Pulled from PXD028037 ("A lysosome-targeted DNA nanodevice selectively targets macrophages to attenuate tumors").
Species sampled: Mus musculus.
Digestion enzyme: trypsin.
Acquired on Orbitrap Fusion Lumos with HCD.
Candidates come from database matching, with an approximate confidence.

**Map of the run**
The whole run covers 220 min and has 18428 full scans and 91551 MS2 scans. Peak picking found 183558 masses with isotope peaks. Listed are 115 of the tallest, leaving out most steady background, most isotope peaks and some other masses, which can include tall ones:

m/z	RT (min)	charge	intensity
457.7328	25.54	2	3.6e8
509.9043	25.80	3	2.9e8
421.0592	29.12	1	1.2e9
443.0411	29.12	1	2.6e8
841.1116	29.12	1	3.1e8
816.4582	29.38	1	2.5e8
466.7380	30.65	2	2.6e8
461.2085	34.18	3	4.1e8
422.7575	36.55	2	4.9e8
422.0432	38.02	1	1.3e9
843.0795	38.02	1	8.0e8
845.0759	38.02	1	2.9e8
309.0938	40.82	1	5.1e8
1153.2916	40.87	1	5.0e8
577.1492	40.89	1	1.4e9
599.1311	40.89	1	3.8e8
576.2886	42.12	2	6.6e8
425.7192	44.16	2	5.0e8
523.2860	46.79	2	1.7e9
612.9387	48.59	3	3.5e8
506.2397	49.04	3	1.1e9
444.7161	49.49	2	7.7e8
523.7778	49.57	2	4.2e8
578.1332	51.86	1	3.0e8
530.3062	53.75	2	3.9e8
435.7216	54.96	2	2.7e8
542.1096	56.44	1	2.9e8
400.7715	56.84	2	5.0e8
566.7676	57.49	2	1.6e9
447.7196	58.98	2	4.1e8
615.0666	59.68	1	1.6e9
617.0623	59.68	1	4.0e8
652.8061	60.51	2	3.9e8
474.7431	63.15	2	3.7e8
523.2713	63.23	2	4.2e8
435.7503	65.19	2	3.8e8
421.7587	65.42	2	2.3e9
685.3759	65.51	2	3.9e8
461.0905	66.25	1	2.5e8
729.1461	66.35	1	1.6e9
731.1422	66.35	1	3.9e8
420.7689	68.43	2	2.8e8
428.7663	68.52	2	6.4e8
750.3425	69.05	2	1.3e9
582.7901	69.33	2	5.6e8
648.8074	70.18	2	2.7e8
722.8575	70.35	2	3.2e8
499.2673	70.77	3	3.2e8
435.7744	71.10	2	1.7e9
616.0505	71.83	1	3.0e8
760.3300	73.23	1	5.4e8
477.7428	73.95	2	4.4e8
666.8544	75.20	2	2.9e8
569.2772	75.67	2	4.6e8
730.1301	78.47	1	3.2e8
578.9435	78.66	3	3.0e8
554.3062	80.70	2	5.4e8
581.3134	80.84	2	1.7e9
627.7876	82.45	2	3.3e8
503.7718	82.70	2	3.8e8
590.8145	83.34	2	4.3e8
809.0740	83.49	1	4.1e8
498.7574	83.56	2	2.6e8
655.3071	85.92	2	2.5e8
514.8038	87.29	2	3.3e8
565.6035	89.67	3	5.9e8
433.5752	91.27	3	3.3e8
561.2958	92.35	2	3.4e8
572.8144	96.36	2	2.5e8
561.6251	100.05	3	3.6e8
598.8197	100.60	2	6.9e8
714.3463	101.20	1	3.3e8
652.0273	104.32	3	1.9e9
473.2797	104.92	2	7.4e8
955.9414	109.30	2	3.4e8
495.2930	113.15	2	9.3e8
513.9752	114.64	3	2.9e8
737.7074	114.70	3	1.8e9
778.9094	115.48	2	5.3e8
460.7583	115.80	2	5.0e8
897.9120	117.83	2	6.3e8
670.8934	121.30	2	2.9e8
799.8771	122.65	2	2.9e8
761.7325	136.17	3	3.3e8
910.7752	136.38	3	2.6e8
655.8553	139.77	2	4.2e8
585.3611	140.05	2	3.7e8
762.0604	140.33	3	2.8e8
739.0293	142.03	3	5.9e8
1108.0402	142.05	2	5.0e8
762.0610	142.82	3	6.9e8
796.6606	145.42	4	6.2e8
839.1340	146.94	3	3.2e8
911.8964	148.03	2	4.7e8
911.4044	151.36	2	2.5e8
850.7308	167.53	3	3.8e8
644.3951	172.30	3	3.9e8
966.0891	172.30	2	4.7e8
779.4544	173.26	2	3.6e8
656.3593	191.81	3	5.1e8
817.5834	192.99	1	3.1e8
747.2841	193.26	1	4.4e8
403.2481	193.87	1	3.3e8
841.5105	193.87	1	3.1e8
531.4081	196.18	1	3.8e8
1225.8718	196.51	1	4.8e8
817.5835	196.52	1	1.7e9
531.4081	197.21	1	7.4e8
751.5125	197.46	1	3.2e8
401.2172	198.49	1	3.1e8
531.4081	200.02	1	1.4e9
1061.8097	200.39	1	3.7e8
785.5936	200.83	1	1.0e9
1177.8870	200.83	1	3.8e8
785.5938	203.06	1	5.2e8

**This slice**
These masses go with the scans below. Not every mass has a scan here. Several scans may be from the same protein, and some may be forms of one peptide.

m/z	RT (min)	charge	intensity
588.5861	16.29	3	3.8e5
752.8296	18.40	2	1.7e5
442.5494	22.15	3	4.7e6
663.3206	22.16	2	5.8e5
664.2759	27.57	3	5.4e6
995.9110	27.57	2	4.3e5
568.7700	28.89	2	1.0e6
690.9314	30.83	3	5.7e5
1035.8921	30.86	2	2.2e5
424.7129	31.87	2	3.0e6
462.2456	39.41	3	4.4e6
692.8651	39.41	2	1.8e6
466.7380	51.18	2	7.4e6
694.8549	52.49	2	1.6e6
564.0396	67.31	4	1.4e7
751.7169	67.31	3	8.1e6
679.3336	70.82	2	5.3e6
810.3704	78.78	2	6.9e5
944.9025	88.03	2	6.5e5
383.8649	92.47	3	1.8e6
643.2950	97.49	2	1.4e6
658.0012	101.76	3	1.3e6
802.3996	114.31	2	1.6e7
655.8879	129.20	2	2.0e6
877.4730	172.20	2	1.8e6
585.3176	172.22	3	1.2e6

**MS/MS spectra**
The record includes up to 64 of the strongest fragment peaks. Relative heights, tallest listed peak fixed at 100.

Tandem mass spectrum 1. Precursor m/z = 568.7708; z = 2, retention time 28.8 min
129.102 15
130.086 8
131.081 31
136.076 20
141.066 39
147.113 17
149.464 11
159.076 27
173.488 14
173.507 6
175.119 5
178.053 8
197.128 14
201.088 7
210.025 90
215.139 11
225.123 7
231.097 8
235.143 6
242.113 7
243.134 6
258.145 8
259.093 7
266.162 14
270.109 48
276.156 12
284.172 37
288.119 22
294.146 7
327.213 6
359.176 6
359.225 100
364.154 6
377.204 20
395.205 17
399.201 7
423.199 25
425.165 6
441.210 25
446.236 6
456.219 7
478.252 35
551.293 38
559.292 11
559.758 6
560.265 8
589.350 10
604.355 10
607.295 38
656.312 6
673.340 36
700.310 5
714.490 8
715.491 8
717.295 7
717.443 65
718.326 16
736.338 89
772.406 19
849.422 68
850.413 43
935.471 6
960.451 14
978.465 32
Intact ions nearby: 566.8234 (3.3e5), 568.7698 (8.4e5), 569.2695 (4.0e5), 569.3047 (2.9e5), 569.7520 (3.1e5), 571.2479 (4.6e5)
Peptide candidates:
1. GTELEETTEK (0.99)
What each peak is: 129.102: y1-H2O; 130.086: y1-NH3; 131.081: a2; 141.066: b2-H2O; 147.113: y1; 159.076: b2; 215.139: int(EL-CO); 225.123: int(EL-H2O); 231.097: int(TE); 243.134: int(EL); 258.145: y2-H2O; 259.093: int(EE); 270.109: b3-H2O; 276.156: y2; 288.119: b3; 377.204: y3; 478.252: y4; 607.295: y5; 718.326: y6-H2O; 736.338: y6; 849.422: y7; 960.451: y8-H2O; 978.465: y8
Probably mixed in: EAYVNANQAR, charge 2, m/z 568.28; its peaks: 175.119: y1; 201.088: b2; 364.154: b3; 559.292: y5; 673.340: y6; 772.406: y7; 935.471: y8

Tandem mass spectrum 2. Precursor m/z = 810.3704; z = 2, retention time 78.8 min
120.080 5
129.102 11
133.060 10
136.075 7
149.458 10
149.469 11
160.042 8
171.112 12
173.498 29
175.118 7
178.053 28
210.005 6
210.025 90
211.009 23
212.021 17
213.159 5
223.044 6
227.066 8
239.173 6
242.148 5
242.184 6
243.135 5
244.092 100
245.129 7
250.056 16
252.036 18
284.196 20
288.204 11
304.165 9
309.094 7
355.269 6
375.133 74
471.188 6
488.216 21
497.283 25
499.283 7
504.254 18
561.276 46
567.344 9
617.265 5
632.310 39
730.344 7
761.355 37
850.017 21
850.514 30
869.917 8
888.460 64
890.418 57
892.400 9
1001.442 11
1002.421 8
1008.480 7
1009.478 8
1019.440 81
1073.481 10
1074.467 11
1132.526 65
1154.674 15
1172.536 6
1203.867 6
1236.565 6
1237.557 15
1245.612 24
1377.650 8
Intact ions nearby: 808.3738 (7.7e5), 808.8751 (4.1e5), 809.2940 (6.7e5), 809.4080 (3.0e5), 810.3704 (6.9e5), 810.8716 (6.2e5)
Peptide candidates:
1. DQMLLEEEAGGGQSR (0.99)
What each peak is: 175.118: y1; 227.066: b2-NH3; 243.135: int(LE); 244.092: b2; 375.133: b3; 471.188: b4-NH3; 488.216: b4; 504.254: y5; 561.276: y6; 632.310: y7; 730.344: b6; 761.355: y8; 1001.442: y10-H2O; 1002.421: y10-NH3; 1019.440: y10; 1132.526: y11; 1245.612: y12

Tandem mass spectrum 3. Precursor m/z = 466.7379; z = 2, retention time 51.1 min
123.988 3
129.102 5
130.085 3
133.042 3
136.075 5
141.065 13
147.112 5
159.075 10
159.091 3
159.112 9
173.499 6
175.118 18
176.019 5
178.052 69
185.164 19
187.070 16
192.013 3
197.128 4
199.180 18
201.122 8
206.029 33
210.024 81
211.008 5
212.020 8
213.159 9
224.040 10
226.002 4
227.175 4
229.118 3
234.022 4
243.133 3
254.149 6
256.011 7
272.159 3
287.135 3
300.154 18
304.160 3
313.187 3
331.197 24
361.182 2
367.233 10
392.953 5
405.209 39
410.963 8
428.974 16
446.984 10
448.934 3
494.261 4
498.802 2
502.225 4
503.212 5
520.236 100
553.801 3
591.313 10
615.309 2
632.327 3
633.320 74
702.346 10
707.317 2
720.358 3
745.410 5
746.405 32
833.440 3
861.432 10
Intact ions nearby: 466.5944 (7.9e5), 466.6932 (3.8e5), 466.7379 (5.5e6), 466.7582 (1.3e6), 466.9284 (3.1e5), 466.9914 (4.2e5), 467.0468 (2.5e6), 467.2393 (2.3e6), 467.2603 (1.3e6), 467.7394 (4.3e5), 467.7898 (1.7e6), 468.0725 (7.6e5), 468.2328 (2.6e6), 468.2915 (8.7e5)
Peptide candidates:
1. ADLIDTER (0.99)
What each peak is: 159.075: a2; 175.118: y1; 187.070: b2; 199.180: int(LI-CO); 201.122: int(DL-CO); 227.175: int(LI); 229.118: int(DL); 272.159: a3; 287.135: y2-NH3; 300.154: b3; 304.160: y2; 405.209: y3; 502.225: y4-H2O; 503.212: y4-NH3; 520.236: y4; 615.309: y5-H2O; 633.320: y5; 746.405: y6; 861.432: y7
Probably mixed in: VLEPYPSK, charge 2, m/z 466.76; its peaks: 147.112: y1; 213.159: b2; 331.197: y3; 494.261: y4; 591.313: y5; 720.358: y6; 833.440: y7

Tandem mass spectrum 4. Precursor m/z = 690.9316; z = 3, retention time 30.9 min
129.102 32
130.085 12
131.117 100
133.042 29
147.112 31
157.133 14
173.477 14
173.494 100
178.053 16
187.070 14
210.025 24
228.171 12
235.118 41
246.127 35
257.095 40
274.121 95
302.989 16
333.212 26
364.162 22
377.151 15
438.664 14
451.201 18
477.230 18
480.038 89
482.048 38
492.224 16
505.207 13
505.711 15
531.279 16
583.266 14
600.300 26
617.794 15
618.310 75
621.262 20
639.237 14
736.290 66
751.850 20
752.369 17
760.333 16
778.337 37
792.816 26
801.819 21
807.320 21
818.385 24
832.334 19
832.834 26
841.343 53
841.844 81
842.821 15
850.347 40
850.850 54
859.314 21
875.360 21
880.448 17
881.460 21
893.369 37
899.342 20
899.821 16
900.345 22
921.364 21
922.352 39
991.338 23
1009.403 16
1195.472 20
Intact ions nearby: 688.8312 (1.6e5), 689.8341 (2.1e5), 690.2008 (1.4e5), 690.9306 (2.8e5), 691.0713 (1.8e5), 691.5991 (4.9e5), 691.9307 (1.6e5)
Peptide candidates:
1. LC(+57.02)PHEQEDADC(+57.02)SS(+79.97)ESVK (0.85)
2. LC(+57.02)PHEQEDADC(+57.02)S(+79.97)SESVK (0.10)
Positional isomers that this scan does not fully resolve.
What each peak is (first sequence): 129.102: y1-H2O; 130.085: y1-NH3; 133.042: C(cam) immonium; 147.112: y1; 228.171: y2-H2O; 246.127: a2; 274.121: b2; 333.212: y3; 364.162: int(PHE); 438.664: y7++; 505.207: b8++; 505.711: b8++ isotope; 531.279: y5-H3PO4; 618.310: y6-H3PO4; 621.262: int(PHEQE); 736.290: int(PHEQED); 778.337: y7-H3PO4; 801.819: y14-H3PO4++; 850.347: y15-H3PO4++; 850.850: y15-H3PO4++ isotope; 893.369: y8-H3PO4; 899.342: y15++; 991.338: y8; 1009.403: b8; 1195.472: b10

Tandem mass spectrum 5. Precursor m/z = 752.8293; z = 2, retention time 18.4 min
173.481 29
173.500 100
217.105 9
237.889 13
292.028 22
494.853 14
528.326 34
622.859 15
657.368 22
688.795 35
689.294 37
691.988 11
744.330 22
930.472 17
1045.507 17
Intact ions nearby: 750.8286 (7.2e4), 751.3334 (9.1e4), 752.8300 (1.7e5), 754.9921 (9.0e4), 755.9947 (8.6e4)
Peptide candidates:
1. (-17.03)-QSSSSDGTDEPAGKR (0.90)
What each peak is: 528.326: y5; 657.368: y6; 688.795: y14-NH3++; 689.294: y14-NH3++ isotope; 744.330: precursor-NH3++; 930.472: y9; 1045.507: y10

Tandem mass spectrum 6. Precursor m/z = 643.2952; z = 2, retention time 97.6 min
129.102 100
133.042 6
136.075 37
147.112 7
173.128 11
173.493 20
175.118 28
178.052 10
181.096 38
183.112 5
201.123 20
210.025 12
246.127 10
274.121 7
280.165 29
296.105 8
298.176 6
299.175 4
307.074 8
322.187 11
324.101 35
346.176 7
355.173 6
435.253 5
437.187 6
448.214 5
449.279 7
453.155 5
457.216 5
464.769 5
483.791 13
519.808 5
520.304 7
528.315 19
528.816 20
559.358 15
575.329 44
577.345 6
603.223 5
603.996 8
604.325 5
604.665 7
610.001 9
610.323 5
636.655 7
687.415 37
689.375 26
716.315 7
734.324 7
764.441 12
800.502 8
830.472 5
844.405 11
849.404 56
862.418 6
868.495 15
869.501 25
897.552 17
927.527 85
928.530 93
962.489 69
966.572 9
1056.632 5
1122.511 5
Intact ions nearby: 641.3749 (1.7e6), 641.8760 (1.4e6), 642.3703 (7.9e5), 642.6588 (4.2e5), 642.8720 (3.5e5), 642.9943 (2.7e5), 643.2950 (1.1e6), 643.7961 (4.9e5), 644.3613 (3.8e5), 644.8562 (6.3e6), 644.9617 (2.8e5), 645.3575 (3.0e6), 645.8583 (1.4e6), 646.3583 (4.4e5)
Peptide candidates:
1. YC(+57.02)LC(+57.02)NPGVFR (0.99)
What each peak is: 133.042: C(cam) immonium; 136.075: Y immonium; 175.118: y1; 296.105: a2; 322.187: y2; 324.101: b2; 437.187: b3; 575.329: y5; 689.375: y6; 849.404: y7; 962.489: y8; 1122.511: y9

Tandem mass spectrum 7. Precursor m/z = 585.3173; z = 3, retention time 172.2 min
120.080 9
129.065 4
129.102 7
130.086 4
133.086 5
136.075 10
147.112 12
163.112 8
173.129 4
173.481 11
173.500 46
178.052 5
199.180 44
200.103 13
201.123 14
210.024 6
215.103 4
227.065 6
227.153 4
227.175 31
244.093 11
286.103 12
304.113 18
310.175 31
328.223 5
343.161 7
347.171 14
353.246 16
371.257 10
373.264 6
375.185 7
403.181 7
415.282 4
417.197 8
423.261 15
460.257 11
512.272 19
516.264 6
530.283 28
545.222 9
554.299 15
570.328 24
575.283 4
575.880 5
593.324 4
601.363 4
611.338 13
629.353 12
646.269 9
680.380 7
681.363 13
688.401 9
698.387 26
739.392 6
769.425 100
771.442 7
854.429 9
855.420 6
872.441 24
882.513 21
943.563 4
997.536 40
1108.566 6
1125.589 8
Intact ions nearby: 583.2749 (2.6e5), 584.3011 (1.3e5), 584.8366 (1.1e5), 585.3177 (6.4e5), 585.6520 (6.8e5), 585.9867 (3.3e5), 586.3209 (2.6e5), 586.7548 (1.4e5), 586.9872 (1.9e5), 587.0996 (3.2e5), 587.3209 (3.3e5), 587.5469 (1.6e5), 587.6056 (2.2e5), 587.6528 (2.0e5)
Peptide candidates:
1. LLTSDVQDIAQFLYK (0.99)
What each peak is: 120.080: F immonium; 129.102: y1-H2O; 130.086: y1-NH3; 136.075: Y immonium; 147.112: y1; 199.180: a2; 200.103: int(AQ); 215.103: int(DV); 227.175: b2; 244.093: int(QD); 286.103: int(TSD-H2O); 304.113: int(TSD); 310.175: y2; 328.223: b3; 343.161: int(DVQ); 347.171: int(AQF); 403.181: int(TSDV); 417.197: int(LTSD); 423.261: y3; 460.257: int(IAQF); 512.272: b5-H2O; 530.283: b5; 554.299: y9-H2O++; 570.328: y4; 611.338: b6-H2O; 629.353: b6; 681.363: y5-NH3; 698.387: y5; 739.392: b7-H2O; 769.425: y6; 854.429: b8-H2O; 855.420: b8-NH3; 872.441: b8; 882.513: y7; 997.536: y8; 1108.566: y9-NH3; 1125.589: y9

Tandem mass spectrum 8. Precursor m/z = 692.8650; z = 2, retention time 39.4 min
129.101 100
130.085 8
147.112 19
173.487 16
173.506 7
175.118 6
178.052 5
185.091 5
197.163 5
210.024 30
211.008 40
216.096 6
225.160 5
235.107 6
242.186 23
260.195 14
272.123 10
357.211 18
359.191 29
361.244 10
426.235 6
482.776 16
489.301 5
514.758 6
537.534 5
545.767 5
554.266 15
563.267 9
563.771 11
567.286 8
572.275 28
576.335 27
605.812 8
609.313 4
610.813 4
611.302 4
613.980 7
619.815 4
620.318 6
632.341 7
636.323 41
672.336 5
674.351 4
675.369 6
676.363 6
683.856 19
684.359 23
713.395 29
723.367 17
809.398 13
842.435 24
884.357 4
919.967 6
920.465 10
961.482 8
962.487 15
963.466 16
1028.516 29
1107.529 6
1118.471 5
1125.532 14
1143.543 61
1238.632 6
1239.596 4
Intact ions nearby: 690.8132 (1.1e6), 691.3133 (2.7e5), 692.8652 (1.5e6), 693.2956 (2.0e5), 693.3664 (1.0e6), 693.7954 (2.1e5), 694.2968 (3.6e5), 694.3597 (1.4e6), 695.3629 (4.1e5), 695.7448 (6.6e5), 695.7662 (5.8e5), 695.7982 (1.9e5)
Peptide candidates:
1. LKDWEHSQTLK (0.99)
What each peak is: 129.101: y1-H2O; 130.085: y1-NH3; 147.112: y1; 216.096: int(SQ); 225.160: b2-NH3; 242.186: b2; 260.195: y2; 357.211: b3; 361.244: y3; 489.301: y4; 514.758: y8++; 554.266: b9-H2O++; 563.267: b9++; 563.771: b9++ isotope; 572.275: y9++; 576.335: y5; 610.813: b10-H2O++; 611.302: b10-NH3++; 619.815: b10++; 620.318: b10++ isotope; 636.323: y10++; 672.336: b5; 683.856: precursor-H2O++; 684.359: precursor-NH3++; 713.395: y6; 809.398: b6; 842.435: y7; 1028.516: y8; 1107.529: b9-H2O; 1125.532: b9; 1143.543: y9; 1238.632: b10

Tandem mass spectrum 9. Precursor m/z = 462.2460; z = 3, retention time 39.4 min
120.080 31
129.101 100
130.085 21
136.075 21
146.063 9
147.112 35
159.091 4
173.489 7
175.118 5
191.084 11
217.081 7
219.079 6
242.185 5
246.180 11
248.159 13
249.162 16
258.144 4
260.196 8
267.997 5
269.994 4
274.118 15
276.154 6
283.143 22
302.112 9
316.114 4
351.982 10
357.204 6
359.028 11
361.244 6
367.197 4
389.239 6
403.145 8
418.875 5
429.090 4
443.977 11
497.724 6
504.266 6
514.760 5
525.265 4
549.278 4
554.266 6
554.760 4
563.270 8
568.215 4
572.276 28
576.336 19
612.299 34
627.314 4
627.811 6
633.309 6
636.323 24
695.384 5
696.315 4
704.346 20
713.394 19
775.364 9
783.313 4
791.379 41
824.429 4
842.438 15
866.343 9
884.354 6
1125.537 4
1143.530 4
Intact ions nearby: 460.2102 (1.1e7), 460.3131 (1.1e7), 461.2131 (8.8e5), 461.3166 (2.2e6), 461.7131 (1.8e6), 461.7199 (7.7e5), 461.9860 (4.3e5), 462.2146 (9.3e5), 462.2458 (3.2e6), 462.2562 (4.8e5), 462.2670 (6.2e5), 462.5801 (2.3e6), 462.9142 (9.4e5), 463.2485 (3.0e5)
The same neutral mass as scan 8, at another charge and at about the same time. Recurring here: scan 8's y3, y5, y6, y7, y8++, y9, y9++ and y10++.
Peptide candidates:
1. LKDWEHSQTLK (0.99)
What each peak is: 129.101: y1-H2O; 130.085: y1-NH3; 147.112: y1; 159.091: W immonium; 242.185: b2; 260.196: y2; 357.204: y6++; 361.244: y3; 514.760: y8++; 554.266: b9-H2O++; 554.760: b9-NH3++; 563.270: b9++; 568.215: int(DWEH); 572.276: y9++; 576.336: y5; 627.314: y10-H2O++; 627.811: y10-NH3++; 636.323: y10++; 695.384: y6-H2O; 713.394: y6; 791.379: b6-H2O; 824.429: y7-H2O; 842.438: y7; 1125.537: b9; 1143.530: y9
Probably mixed in: FYSGTGYK, charge 2, m/z 461.72; its peaks: 367.197: y3; 525.265: y5; 612.299: y6; 775.364: y7

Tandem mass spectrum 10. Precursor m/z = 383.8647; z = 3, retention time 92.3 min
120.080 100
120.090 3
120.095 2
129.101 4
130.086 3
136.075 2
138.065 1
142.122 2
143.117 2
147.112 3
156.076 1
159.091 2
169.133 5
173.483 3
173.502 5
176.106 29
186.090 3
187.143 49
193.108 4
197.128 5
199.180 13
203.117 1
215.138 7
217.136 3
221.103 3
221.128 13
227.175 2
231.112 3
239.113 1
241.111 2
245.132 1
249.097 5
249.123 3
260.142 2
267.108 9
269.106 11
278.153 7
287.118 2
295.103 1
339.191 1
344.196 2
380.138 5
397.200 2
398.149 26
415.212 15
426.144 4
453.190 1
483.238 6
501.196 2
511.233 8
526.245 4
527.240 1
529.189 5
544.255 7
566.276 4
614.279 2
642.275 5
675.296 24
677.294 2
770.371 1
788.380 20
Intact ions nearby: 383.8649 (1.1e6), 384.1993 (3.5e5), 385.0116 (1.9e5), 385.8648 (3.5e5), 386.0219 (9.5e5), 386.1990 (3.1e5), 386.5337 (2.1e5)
Peptide candidates:
1. FTIIMEHMK (0.99)
What each peak is: 120.080: F immonium; 129.101: y1-H2O; 130.086: y1-NH3; 147.112: y1; 187.143: int(TI-CO); 197.128: int(TI-H2O); 199.180: int(II-CO); 215.138: int(TI); 217.136: int(IM-CO); 221.128: a2; 227.175: int(II); 231.112: b2-H2O; 239.113: int(EH-CO); 241.111: int(HM-CO); 245.132: int(IM); 249.097: int(EH-H2O); 249.123: b2; 260.142: y2-H2O; 267.108: int(EH); 269.106: int(HM); 278.153: y2; 344.196: b3-H2O; 380.138: int(MEH-H2O); 397.200: y3-H2O; 398.149: int(MEH); 415.212: y3; 511.233: int(IMEH); 526.245: y4-H2O; 529.189: int(MEHM); 544.255: y4; 675.296: y5; 770.371: y6-H2O; 788.380: y6

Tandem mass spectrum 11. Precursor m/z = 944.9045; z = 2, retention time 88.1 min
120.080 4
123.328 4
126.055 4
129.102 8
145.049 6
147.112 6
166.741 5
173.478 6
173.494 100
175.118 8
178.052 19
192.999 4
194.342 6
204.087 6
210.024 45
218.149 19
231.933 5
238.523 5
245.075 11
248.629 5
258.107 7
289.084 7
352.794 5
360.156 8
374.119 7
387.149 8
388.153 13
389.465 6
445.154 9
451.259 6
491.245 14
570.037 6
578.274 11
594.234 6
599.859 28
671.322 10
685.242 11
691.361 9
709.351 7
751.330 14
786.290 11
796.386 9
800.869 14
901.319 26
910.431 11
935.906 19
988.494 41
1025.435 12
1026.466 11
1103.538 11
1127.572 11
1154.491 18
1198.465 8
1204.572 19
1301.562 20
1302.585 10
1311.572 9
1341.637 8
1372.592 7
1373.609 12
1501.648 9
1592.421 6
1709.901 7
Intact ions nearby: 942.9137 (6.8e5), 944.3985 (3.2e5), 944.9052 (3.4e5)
Peptide candidates:
1. (+42.01)-MDVC(+57.02)HTDPAELSSGEAK (0.99)
What each peak is: 129.102: y1-H2O; 147.112: y1; 218.149: y2; 258.107: int(GEA); 289.084: b2; 360.156: a3; 388.153: b3; 491.245: y5; 578.274: y6; 671.322: y13++; 685.242: b5; 691.361: y7; 751.330: y14++; 786.290: b6; 800.869: y15++; 901.319: b7; 935.906: precursor-H2O++; 988.494: y10; 1103.538: y11; 1198.465: b10; 1204.572: y12; 1341.637: y13; 1501.648: y14

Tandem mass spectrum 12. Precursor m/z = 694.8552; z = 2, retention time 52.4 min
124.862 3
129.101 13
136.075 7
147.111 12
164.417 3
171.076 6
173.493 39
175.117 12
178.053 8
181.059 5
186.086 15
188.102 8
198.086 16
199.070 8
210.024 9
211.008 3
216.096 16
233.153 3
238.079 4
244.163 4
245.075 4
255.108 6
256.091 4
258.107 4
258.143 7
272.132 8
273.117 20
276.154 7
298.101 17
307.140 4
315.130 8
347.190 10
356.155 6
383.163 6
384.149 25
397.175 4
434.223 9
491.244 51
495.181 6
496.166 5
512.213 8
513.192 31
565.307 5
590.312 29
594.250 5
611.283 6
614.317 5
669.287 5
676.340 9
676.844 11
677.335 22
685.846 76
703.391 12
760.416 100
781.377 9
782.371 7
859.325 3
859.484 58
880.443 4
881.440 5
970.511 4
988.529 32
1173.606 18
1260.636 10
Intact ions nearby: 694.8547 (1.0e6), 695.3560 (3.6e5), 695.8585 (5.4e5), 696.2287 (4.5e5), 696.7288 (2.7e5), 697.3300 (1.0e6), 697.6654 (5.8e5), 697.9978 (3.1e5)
Peptide candidates:
1. QSGQEVGLVGSAEK (0.99)
What each peak is: 129.101: y1-H2O; 147.111: y1; 186.086: int(GQ); 188.102: a2; 198.086: b2-H2O; 199.070: b2-NH3; 216.096: b2; 255.108: b3-H2O; 256.091: b3-NH3; 258.107: int(QE); 258.143: y2-H2O; 273.117: b3; 276.154: y2; 315.130: int(GQE); 347.190: y3; 383.163: b4-H2O; 384.149: b4-NH3; 434.223: y4; 491.244: y5; 512.213: b5-H2O; 513.192: b5-NH3; 590.312: y6; 685.846: precursor-H2O++; 703.391: y7; 760.416: y8; 781.377: b8-H2O; 782.371: b8-NH3; 859.484: y9; 880.443: b9-H2O; 881.440: b9-NH3; 970.511: y10-H2O; 988.529: y10; 1173.606: y12; 1260.636: y13

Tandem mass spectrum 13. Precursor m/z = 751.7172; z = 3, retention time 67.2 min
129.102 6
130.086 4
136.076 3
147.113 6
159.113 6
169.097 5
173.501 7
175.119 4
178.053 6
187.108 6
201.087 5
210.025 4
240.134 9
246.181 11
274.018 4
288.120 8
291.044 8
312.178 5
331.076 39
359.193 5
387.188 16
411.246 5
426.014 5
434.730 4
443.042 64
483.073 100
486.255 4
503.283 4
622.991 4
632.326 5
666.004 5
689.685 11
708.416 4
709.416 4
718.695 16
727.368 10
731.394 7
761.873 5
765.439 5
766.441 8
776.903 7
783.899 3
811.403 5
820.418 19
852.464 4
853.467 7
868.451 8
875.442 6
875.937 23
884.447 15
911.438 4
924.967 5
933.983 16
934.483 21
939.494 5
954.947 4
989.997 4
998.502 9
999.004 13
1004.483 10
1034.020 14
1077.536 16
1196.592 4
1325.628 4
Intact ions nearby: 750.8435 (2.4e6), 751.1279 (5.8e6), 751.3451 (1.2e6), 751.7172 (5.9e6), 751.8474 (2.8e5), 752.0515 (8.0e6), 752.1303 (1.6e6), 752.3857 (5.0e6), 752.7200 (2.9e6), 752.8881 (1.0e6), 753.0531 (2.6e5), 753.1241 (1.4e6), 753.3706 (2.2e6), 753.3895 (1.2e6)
Peptide candidates:
1. VSAEVQSVKEEQAHVEQEVK (0.99)
What each peak is: 129.102: y1-H2O; 130.086: y1-NH3; 147.113: y1; 159.113: a2; 169.097: b2-H2O; 187.108: b2; 201.087: int(AE); 240.134: b3-H2O; 246.181: y2; 288.120: int(SAE); 359.193: a4; 387.188: b4; 434.730: y7++; 486.255: b5; 503.283: y4; 632.326: y5; 666.004: y17+++; 689.685: y18+++; 718.695: y19+++; 727.368: y12++; 731.394: y6; 761.873: b14++; 776.903: y13++; 820.418: y14++; 868.451: y7; 875.442: y15-H2O++; 875.937: b16++; 884.447: y15++; 933.983: y16++; 934.483: y16++ isotope; 939.494: y8; 989.997: y17-NH3++; 998.502: y17++; 999.004: y17++ isotope; 1004.483: b18++; 1034.020: y18++; 1077.536: y19++; 1196.592: y10; 1325.628: y11

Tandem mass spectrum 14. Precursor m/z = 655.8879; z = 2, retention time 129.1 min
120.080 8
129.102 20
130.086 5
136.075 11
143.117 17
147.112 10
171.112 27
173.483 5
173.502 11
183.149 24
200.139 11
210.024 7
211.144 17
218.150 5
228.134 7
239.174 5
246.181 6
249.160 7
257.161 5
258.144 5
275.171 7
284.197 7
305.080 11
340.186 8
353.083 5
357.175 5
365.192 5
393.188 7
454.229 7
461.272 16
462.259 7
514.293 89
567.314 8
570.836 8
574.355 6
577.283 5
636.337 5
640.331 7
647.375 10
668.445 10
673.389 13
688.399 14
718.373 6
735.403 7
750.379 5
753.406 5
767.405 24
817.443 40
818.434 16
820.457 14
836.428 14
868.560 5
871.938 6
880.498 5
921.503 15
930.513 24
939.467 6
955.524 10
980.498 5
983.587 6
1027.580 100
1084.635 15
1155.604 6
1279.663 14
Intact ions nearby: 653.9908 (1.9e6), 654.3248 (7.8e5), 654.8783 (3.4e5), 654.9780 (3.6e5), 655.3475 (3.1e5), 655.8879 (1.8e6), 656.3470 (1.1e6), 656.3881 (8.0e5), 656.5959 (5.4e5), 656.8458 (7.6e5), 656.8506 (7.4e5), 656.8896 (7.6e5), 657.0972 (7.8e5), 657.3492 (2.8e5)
Peptide candidates:
1. GIIPLENLSVQK (0.99)
What each peak is: 129.102: y1-H2O; 130.086: y1-NH3; 143.117: a2; 147.112: y1; 171.112: b2; 183.149: int(IP-CO); 211.144: int(IP); 257.161: y2-H2O; 258.144: y2-NH3; 275.171: y2; 284.197: b3; 340.186: int(PLE); 357.175: int(LEN); 454.229: int(PLEN); 461.272: y4; 514.293: y9++; 567.314: int(PLENL); 570.836: y10++; 574.355: y5; 647.375: precursor-NH3++; 688.399: y6; 817.443: y7; 1027.580: y9
Probably mixed in: QVTDSIALRPLV, charge 2, m/z 656.39; its peaks: 228.134: b2; 668.445: y6; 868.560: y8; 983.587: y9; 1084.635: y10

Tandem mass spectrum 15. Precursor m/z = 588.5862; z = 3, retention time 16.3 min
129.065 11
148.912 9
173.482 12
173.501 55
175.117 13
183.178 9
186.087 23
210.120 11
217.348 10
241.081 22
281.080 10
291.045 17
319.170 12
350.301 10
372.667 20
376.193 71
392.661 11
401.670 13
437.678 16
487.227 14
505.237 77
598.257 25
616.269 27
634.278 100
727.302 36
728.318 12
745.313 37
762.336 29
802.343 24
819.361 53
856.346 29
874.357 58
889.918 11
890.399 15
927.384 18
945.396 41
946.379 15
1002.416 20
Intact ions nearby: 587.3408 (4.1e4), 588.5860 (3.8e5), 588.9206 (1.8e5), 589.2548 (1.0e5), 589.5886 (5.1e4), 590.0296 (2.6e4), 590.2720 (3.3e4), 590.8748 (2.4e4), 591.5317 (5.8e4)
Peptide candidates:
1. EGSRGEEEAGQEEGGSR (0.99)
What each peak is: 129.065: int(AG); 175.117: y1; 186.087: int(GQ); 319.170: y3; 372.667: y7-H2O++; 376.193: y4; 401.670: y8-NH3++; 437.678: b8++; 487.227: b5; 505.237: y5; 598.257: b6-H2O; 616.269: b6; 634.278: y6; 727.302: b7-H2O; 745.313: b7; 762.336: y7; 802.343: y8-NH3; 819.361: y8; 856.346: b8-H2O; 874.357: b8; 890.399: y9; 927.384: b9-H2O; 945.396: b9; 1002.416: b10

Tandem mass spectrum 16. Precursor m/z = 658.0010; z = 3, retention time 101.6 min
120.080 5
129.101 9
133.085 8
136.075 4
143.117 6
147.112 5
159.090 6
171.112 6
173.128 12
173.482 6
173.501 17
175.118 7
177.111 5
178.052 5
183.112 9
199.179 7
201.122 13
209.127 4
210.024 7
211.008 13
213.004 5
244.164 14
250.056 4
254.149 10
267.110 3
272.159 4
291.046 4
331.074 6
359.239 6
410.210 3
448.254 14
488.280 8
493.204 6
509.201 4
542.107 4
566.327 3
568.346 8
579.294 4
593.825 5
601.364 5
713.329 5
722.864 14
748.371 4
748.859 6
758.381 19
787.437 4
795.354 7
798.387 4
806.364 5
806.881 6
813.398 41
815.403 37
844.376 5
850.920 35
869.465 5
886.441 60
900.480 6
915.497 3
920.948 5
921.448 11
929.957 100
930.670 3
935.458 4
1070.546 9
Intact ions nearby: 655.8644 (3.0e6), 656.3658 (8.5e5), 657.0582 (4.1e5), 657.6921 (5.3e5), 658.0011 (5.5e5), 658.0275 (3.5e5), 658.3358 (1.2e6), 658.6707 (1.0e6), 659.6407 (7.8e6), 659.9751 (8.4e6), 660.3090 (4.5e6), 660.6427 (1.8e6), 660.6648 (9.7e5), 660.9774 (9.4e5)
Peptide candidates:
1. ISAANAEERDQWIEAIR (0.99)
What each peak is: 159.090: W immonium; 173.128: a2; 175.118: y1; 183.112: b2-H2O; 201.122: b2; 244.164: a3; 254.149: b3-H2O; 272.159: b3; 359.239: y3; 488.280: y4; 593.825: y9++; 601.364: y5; 722.864: y11++; 758.381: y12++; 787.437: y6; 798.387: b14-H2O++; 806.881: y13-NH3++; 815.403: y13++; 850.920: y14++; 886.441: y15++; 915.497: y7; 920.948: y16-H2O++; 921.448: y16-NH3++; 929.957: y16++

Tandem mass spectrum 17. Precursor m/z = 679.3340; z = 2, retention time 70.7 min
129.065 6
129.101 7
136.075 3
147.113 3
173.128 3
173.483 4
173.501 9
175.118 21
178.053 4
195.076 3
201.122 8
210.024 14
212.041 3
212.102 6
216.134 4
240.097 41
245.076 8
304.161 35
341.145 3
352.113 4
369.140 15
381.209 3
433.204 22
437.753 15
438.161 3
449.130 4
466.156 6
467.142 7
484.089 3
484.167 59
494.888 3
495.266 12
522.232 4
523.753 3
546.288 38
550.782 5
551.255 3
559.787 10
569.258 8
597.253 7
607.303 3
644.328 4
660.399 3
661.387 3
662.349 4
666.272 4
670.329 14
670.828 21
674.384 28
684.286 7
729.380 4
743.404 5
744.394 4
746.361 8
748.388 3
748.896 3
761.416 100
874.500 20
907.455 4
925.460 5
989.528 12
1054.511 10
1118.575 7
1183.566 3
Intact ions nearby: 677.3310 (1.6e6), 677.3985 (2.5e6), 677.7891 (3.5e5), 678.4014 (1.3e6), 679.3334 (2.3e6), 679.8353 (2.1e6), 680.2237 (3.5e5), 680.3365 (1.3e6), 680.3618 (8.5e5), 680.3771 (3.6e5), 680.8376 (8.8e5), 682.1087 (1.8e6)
Peptide candidates:
1. (-17.03)-QQEDISKLEER (0.99)
What each peak is: 173.128: int(IS-CO); 175.118: y1; 201.122: int(IS); 212.102: a2; 216.134: int(SK); 240.097: b2; 245.076: int(ED); 304.161: y2; 341.145: a3; 352.113: b3-NH3; 369.140: b3; 381.209: y6++; 433.204: y3; 437.753: y7++; 466.156: b4-H2O; 467.142: b4-NH3; 484.167: b4; 495.266: y8++; 546.288: y4; 550.782: y9-H2O++; 559.787: y9++; 569.258: a5; 597.253: b5; 666.272: b6-H2O; 670.329: precursor-H2O++; 670.828: precursor-NH3++; 674.384: y5; 684.286: b6; 743.404: y6-H2O; 744.394: y6-NH3; 761.416: y6; 874.500: y7; 907.455: b8-H2O; 925.460: b8; 989.528: y8; 1054.511: b9; 1118.575: y9

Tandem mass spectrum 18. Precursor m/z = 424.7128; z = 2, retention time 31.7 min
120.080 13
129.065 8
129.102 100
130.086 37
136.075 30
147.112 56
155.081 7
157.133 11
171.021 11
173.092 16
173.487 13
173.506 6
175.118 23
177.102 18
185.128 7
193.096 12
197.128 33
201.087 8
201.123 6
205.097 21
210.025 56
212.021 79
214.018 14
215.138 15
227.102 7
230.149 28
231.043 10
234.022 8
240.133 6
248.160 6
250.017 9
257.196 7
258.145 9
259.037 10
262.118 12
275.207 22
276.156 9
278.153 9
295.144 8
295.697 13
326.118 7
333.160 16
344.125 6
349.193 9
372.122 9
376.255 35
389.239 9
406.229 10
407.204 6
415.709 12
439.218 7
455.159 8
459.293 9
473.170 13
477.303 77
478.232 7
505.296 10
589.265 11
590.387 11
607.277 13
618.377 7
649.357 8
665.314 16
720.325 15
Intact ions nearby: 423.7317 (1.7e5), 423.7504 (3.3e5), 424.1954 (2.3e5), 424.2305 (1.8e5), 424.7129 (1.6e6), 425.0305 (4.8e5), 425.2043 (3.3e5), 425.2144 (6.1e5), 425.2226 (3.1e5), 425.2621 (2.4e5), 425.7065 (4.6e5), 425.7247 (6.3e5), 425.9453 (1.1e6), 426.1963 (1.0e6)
Peptide candidates:
1. KSPEEMK (0.65)
What each peak is: 129.102: y1-H2O; 130.086: y1-NH3; 147.112: y1; 278.153: y2; 415.709: precursor-H2O++; 720.325: y6

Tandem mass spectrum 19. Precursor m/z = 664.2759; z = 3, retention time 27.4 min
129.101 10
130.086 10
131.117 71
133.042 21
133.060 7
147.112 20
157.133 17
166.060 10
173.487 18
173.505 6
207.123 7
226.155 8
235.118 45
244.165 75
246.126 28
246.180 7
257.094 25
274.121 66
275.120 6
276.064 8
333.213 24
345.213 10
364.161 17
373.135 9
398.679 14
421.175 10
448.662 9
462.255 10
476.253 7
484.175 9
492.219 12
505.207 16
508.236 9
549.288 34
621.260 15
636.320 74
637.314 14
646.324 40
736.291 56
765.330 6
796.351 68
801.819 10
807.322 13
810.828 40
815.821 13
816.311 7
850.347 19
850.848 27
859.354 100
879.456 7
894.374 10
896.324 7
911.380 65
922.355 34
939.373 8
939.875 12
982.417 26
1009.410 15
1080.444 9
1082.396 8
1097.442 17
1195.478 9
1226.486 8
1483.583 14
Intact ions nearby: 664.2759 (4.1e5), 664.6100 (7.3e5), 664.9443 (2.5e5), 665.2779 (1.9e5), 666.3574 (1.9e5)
Compared with scan 4, this peptide measures about 79.97 Da lighter. Recurring here: that scan's b2, b8, b8++, b10, y1 and y3. Shifted by that mass, divided by the ion's charge: that scan's y7++ to 398.679, y8 to 911.380, y15++ to 859.354.
Peptide candidates:
1. LC(+57.02)PHEQEDADC(+57.02)SSESVK (0.99)
What each peak is: 129.101: y1-H2O; 130.086: y1-NH3; 133.042: C(cam) immonium; 147.112: y1; 207.123: int(PH-CO); 235.118: int(PH); 246.126: a2; 246.180: y2; 274.121: b2; 276.064: int(DC(+57.02)); 333.213: y3; 364.161: int(PHE); 373.135: int(QED); 398.679: y7++; 462.255: y4; 492.219: int(PHEQ); 505.207: b8++; 508.236: b4; 549.288: y5; 621.260: int(PHEQE); 636.320: y6; 736.291: int(PHEQED); 765.330: b6; 796.351: y7; 801.819: y14-H2O++; 810.828: y14++; 850.347: y15-H2O++; 850.848: y15-NH3++; 859.354: y15++; 894.374: b7; 911.380: y8; 939.373: y16++; 939.875: y16++ isotope; 982.417: y9; 1009.410: b8; 1080.444: b9; 1097.442: y10; 1195.478: b10; 1226.486: y11; 1483.583: y13

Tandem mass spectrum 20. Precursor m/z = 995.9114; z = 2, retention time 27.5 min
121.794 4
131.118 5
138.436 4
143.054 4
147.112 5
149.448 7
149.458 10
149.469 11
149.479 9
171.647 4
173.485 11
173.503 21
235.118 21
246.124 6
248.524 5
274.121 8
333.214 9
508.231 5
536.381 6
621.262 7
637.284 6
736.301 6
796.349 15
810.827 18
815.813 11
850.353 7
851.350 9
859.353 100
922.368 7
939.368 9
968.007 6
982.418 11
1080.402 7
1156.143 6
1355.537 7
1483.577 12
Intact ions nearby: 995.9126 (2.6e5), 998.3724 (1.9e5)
Same neutral mass as scan 19, at another charge and at about the same time. Shared peaks include that scan's y1, y3, y7, y9, y13, y14++, y15++ and y16++.
Peptide candidates:
1. LC(+57.02)PHEQEDADC(+57.02)SSESVK (0.99)
What each peak is: 147.112: y1; 235.118: int(PH); 246.124: a2; 274.121: b2; 333.214: y3; 508.231: b4; 621.262: int(PHEQE); 637.284: b5; 796.349: y7; 810.827: y14++; 850.353: y15-H2O++; 859.353: y15++; 939.368: y16++; 982.418: y9; 1080.402: y10-NH3; 1483.577: y13

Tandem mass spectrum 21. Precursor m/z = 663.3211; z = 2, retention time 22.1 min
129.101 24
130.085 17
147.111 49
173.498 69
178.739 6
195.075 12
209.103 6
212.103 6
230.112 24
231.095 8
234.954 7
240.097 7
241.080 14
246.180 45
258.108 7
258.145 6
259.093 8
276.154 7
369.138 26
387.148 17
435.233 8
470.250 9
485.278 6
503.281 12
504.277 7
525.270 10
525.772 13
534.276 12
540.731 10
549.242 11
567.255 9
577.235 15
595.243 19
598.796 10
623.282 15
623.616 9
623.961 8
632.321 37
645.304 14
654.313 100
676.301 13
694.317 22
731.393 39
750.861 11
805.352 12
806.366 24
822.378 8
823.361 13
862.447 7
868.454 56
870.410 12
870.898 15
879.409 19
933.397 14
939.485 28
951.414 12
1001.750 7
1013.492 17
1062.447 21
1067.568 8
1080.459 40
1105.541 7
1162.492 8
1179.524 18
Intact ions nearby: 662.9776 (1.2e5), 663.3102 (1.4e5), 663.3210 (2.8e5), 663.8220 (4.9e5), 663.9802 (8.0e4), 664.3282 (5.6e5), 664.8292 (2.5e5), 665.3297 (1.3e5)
Relative to scan 13, the neutral mass is about 927.50 Da lighter. Recurring here: that scan's y1, y2, y4, y5, y6, y7 and y8. Moved by the same mass, divided by the ion's charge: scan 13's b18++ to 540.731 (b9++ here).
Peptide candidates:
1. EEQAHVEQEVK (0.99)
What each peak is: 129.101: y1-H2O; 130.085: y1-NH3; 147.111: y1; 209.103: int(AH); 230.112: int(EQ-CO); 231.095: a2; 240.097: int(EQ-H2O); 241.080: b2-H2O; 246.180: y2; 258.108: int(EQ); 259.093: b2; 369.138: b3-H2O; 387.148: b3; 470.250: y8++; 485.278: y4-H2O; 503.281: y4; 525.270: y9-H2O++; 525.772: y9-NH3++; 534.276: y9++; 540.731: b9++; 577.235: b5-H2O; 595.243: b5; 598.796: y10++; 632.321: y5; 654.313: precursor-H2O++; 676.301: b6-H2O; 694.317: b6; 731.393: y6; 805.352: b7-H2O; 823.361: b7; 868.454: y7; 933.397: b8-H2O; 939.485: y8; 951.414: b8; 1062.447: b9-H2O; 1067.568: y9; 1080.459: b9; 1162.492: b10-NH3; 1179.524: b10

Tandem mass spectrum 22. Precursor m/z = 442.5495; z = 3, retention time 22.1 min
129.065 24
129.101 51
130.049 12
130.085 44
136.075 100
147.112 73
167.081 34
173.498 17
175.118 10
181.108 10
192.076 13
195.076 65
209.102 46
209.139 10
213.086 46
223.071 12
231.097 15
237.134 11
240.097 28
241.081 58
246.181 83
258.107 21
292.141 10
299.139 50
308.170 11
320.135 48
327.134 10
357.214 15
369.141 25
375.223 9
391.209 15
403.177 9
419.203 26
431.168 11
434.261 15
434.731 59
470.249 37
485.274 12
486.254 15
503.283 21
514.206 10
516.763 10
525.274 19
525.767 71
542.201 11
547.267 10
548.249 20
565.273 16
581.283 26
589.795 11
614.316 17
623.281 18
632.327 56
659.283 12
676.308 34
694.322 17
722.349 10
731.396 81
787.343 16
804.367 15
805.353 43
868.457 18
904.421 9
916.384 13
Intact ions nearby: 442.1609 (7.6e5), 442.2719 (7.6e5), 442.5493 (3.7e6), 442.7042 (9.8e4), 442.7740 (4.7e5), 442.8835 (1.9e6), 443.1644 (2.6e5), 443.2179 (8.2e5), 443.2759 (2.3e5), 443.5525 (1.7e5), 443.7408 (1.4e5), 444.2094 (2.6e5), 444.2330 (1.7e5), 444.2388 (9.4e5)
The same neutral mass as scan 21, in a different charge state and at about the same time. Recurring here: scan 21's b6, y1, y2, y4, y5, y6, y7 and y8++.
Peptide candidates:
1. EEQAHVEQEVK (0.98)
What each peak is: 129.101: y1-H2O; 130.085: y1-NH3; 147.112: y1; 181.108: int(AH-CO); 209.102: int(AH); 209.139: int(HV-CO); 231.097: a2; 237.134: int(HV); 240.097: int(EQ-H2O); 241.081: b2-H2O; 246.181: y2; 258.107: int(EQ); 308.170: int(AHV); 357.214: y3-H2O; 369.141: b3-H2O; 375.223: y3; 403.177: b7-H2O++; 434.731: y7++; 470.249: y8++; 485.274: y4-H2O; 486.254: y4-NH3; 503.283: y4; 525.274: y9-H2O++; 525.767: y9-NH3++; 589.795: y10-H2O++; 614.316: y5-H2O; 632.327: y5; 676.308: b6-H2O; 694.322: b6; 731.396: y6; 805.353: b7-H2O; 868.457: y7

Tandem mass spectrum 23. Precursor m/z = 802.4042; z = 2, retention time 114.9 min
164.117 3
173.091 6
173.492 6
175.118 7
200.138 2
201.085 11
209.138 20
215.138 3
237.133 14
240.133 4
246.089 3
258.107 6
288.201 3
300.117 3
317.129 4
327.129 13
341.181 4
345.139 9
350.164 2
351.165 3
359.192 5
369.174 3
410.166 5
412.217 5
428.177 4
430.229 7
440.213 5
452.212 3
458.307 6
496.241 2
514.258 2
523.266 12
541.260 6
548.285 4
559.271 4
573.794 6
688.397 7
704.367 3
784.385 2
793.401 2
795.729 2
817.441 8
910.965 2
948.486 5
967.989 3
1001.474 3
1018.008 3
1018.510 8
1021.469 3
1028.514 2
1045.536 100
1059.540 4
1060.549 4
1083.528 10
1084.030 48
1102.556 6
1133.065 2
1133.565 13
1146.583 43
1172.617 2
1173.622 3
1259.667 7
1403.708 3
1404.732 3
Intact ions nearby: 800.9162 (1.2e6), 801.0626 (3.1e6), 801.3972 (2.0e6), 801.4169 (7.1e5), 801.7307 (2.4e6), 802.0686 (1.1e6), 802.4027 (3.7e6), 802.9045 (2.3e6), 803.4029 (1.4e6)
Peptide candidates:
1. AEGSITPMETEGLLR (0.99)
What each peak is: 173.091: a2; 175.118: y1; 201.085: b2; 215.138: int(IT); 258.107: b3; 288.201: y2; 327.129: b4-H2O; 345.139: b4; 359.192: int(GSIT); 440.213: b5-H2O; 458.307: y4; 514.258: y9-H2O++; 523.266: y9++; 541.260: b6-H2O; 559.271: b6; 573.794: y10++; 688.397: y6; 793.401: precursor-H2O++; 817.441: y7; 948.486: y8; 1028.514: y9-NH3; 1045.536: y9; 1146.583: y10; 1259.667: y11; 1403.708: y13

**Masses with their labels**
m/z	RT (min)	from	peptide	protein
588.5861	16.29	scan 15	EGSRGEEEAGQEEGGSR	Huwe1
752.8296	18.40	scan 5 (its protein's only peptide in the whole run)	(-17.03)-QSSSSDGTDEPAGKR	Arb2a (rests on one peptide)
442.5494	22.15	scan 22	EEQAHVEQEVK	Msr1
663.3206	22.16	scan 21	EEQAHVEQEVK	Msr1
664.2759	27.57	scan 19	LC(+57.02)PHEQEDADC(+57.02)SSESVK	Msr1
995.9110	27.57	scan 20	LC(+57.02)PHEQEDADC(+57.02)SSESVK	Msr1
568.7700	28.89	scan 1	GTELEETTEK	Apobr
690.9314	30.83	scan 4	LC(+57.02)PHEQEDADC(+57.02)SS(+79.97)ESVK (site uncertain)	Msr1
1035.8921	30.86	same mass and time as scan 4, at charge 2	LC(+57.02)PHEQEDADC(+57.02)SS(+79.97)ESVK (site uncertain)	Msr1
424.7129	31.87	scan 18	KSPEEMK (uncertain)	Huwe1, if the peptide is right
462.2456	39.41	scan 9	LKDWEHSQTLK	Msr1
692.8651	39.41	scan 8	LKDWEHSQTLK	Msr1
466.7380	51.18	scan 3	ADLIDTER	Msr1
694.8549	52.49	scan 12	QSGQEVGLVGSAEK	Apobr
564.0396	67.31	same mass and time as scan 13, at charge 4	VSAEVQSVKEEQAHVEQEVK	Msr1
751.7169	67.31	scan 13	VSAEVQSVKEEQAHVEQEVK	Msr1
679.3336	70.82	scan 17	(-17.03)-QQEDISKLEER	Msr1
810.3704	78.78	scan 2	DQMLLEEEAGGGQSR	Apobr
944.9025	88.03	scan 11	(+42.01)-MDVC(+57.02)HTDPAELSSGEAK	Cyth4
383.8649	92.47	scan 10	FTIIMEHMK	Msr1
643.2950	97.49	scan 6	YC(+57.02)LC(+57.02)NPGVFR	Cyth4
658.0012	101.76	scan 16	ISAANAEERDQWIEAIR	Cyth4
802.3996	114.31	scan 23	AEGSITPMETEGLLR	Apobr
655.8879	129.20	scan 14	GIIPLENLSVQK	Cyth4
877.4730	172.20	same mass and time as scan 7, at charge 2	LLTSDVQDIAQFLYK	Cyth4
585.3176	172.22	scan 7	LLTSDVQDIAQFLYK	Cyth4

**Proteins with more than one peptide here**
- Scans 1, 2, 12 and 23: 4 peptides of Apolipoprotein B receptor (Apobr, Q8VBT6). These scans cover residues 679-702 and 746-775 of its 942 residues.
- Scans 3, 4, 8, 9, 10, 13, 17, 19, 20, 21 and 22: 7 peptides of Macrophage scavenger receptor types I and II (Msr1, P30204). These scans cover residues 11-27, 115-123, 137-144, 212-222, 226-245 and 260-270 of its 458 residues.
- Scans 6, 7, 11, 14 and 16: 5 peptides of Cytohesin-4 (Cyth4, Q80YW0). These scans cover residues 1-17, 88-102, 171-180, 301-312 and 355-371 of its 393 residues.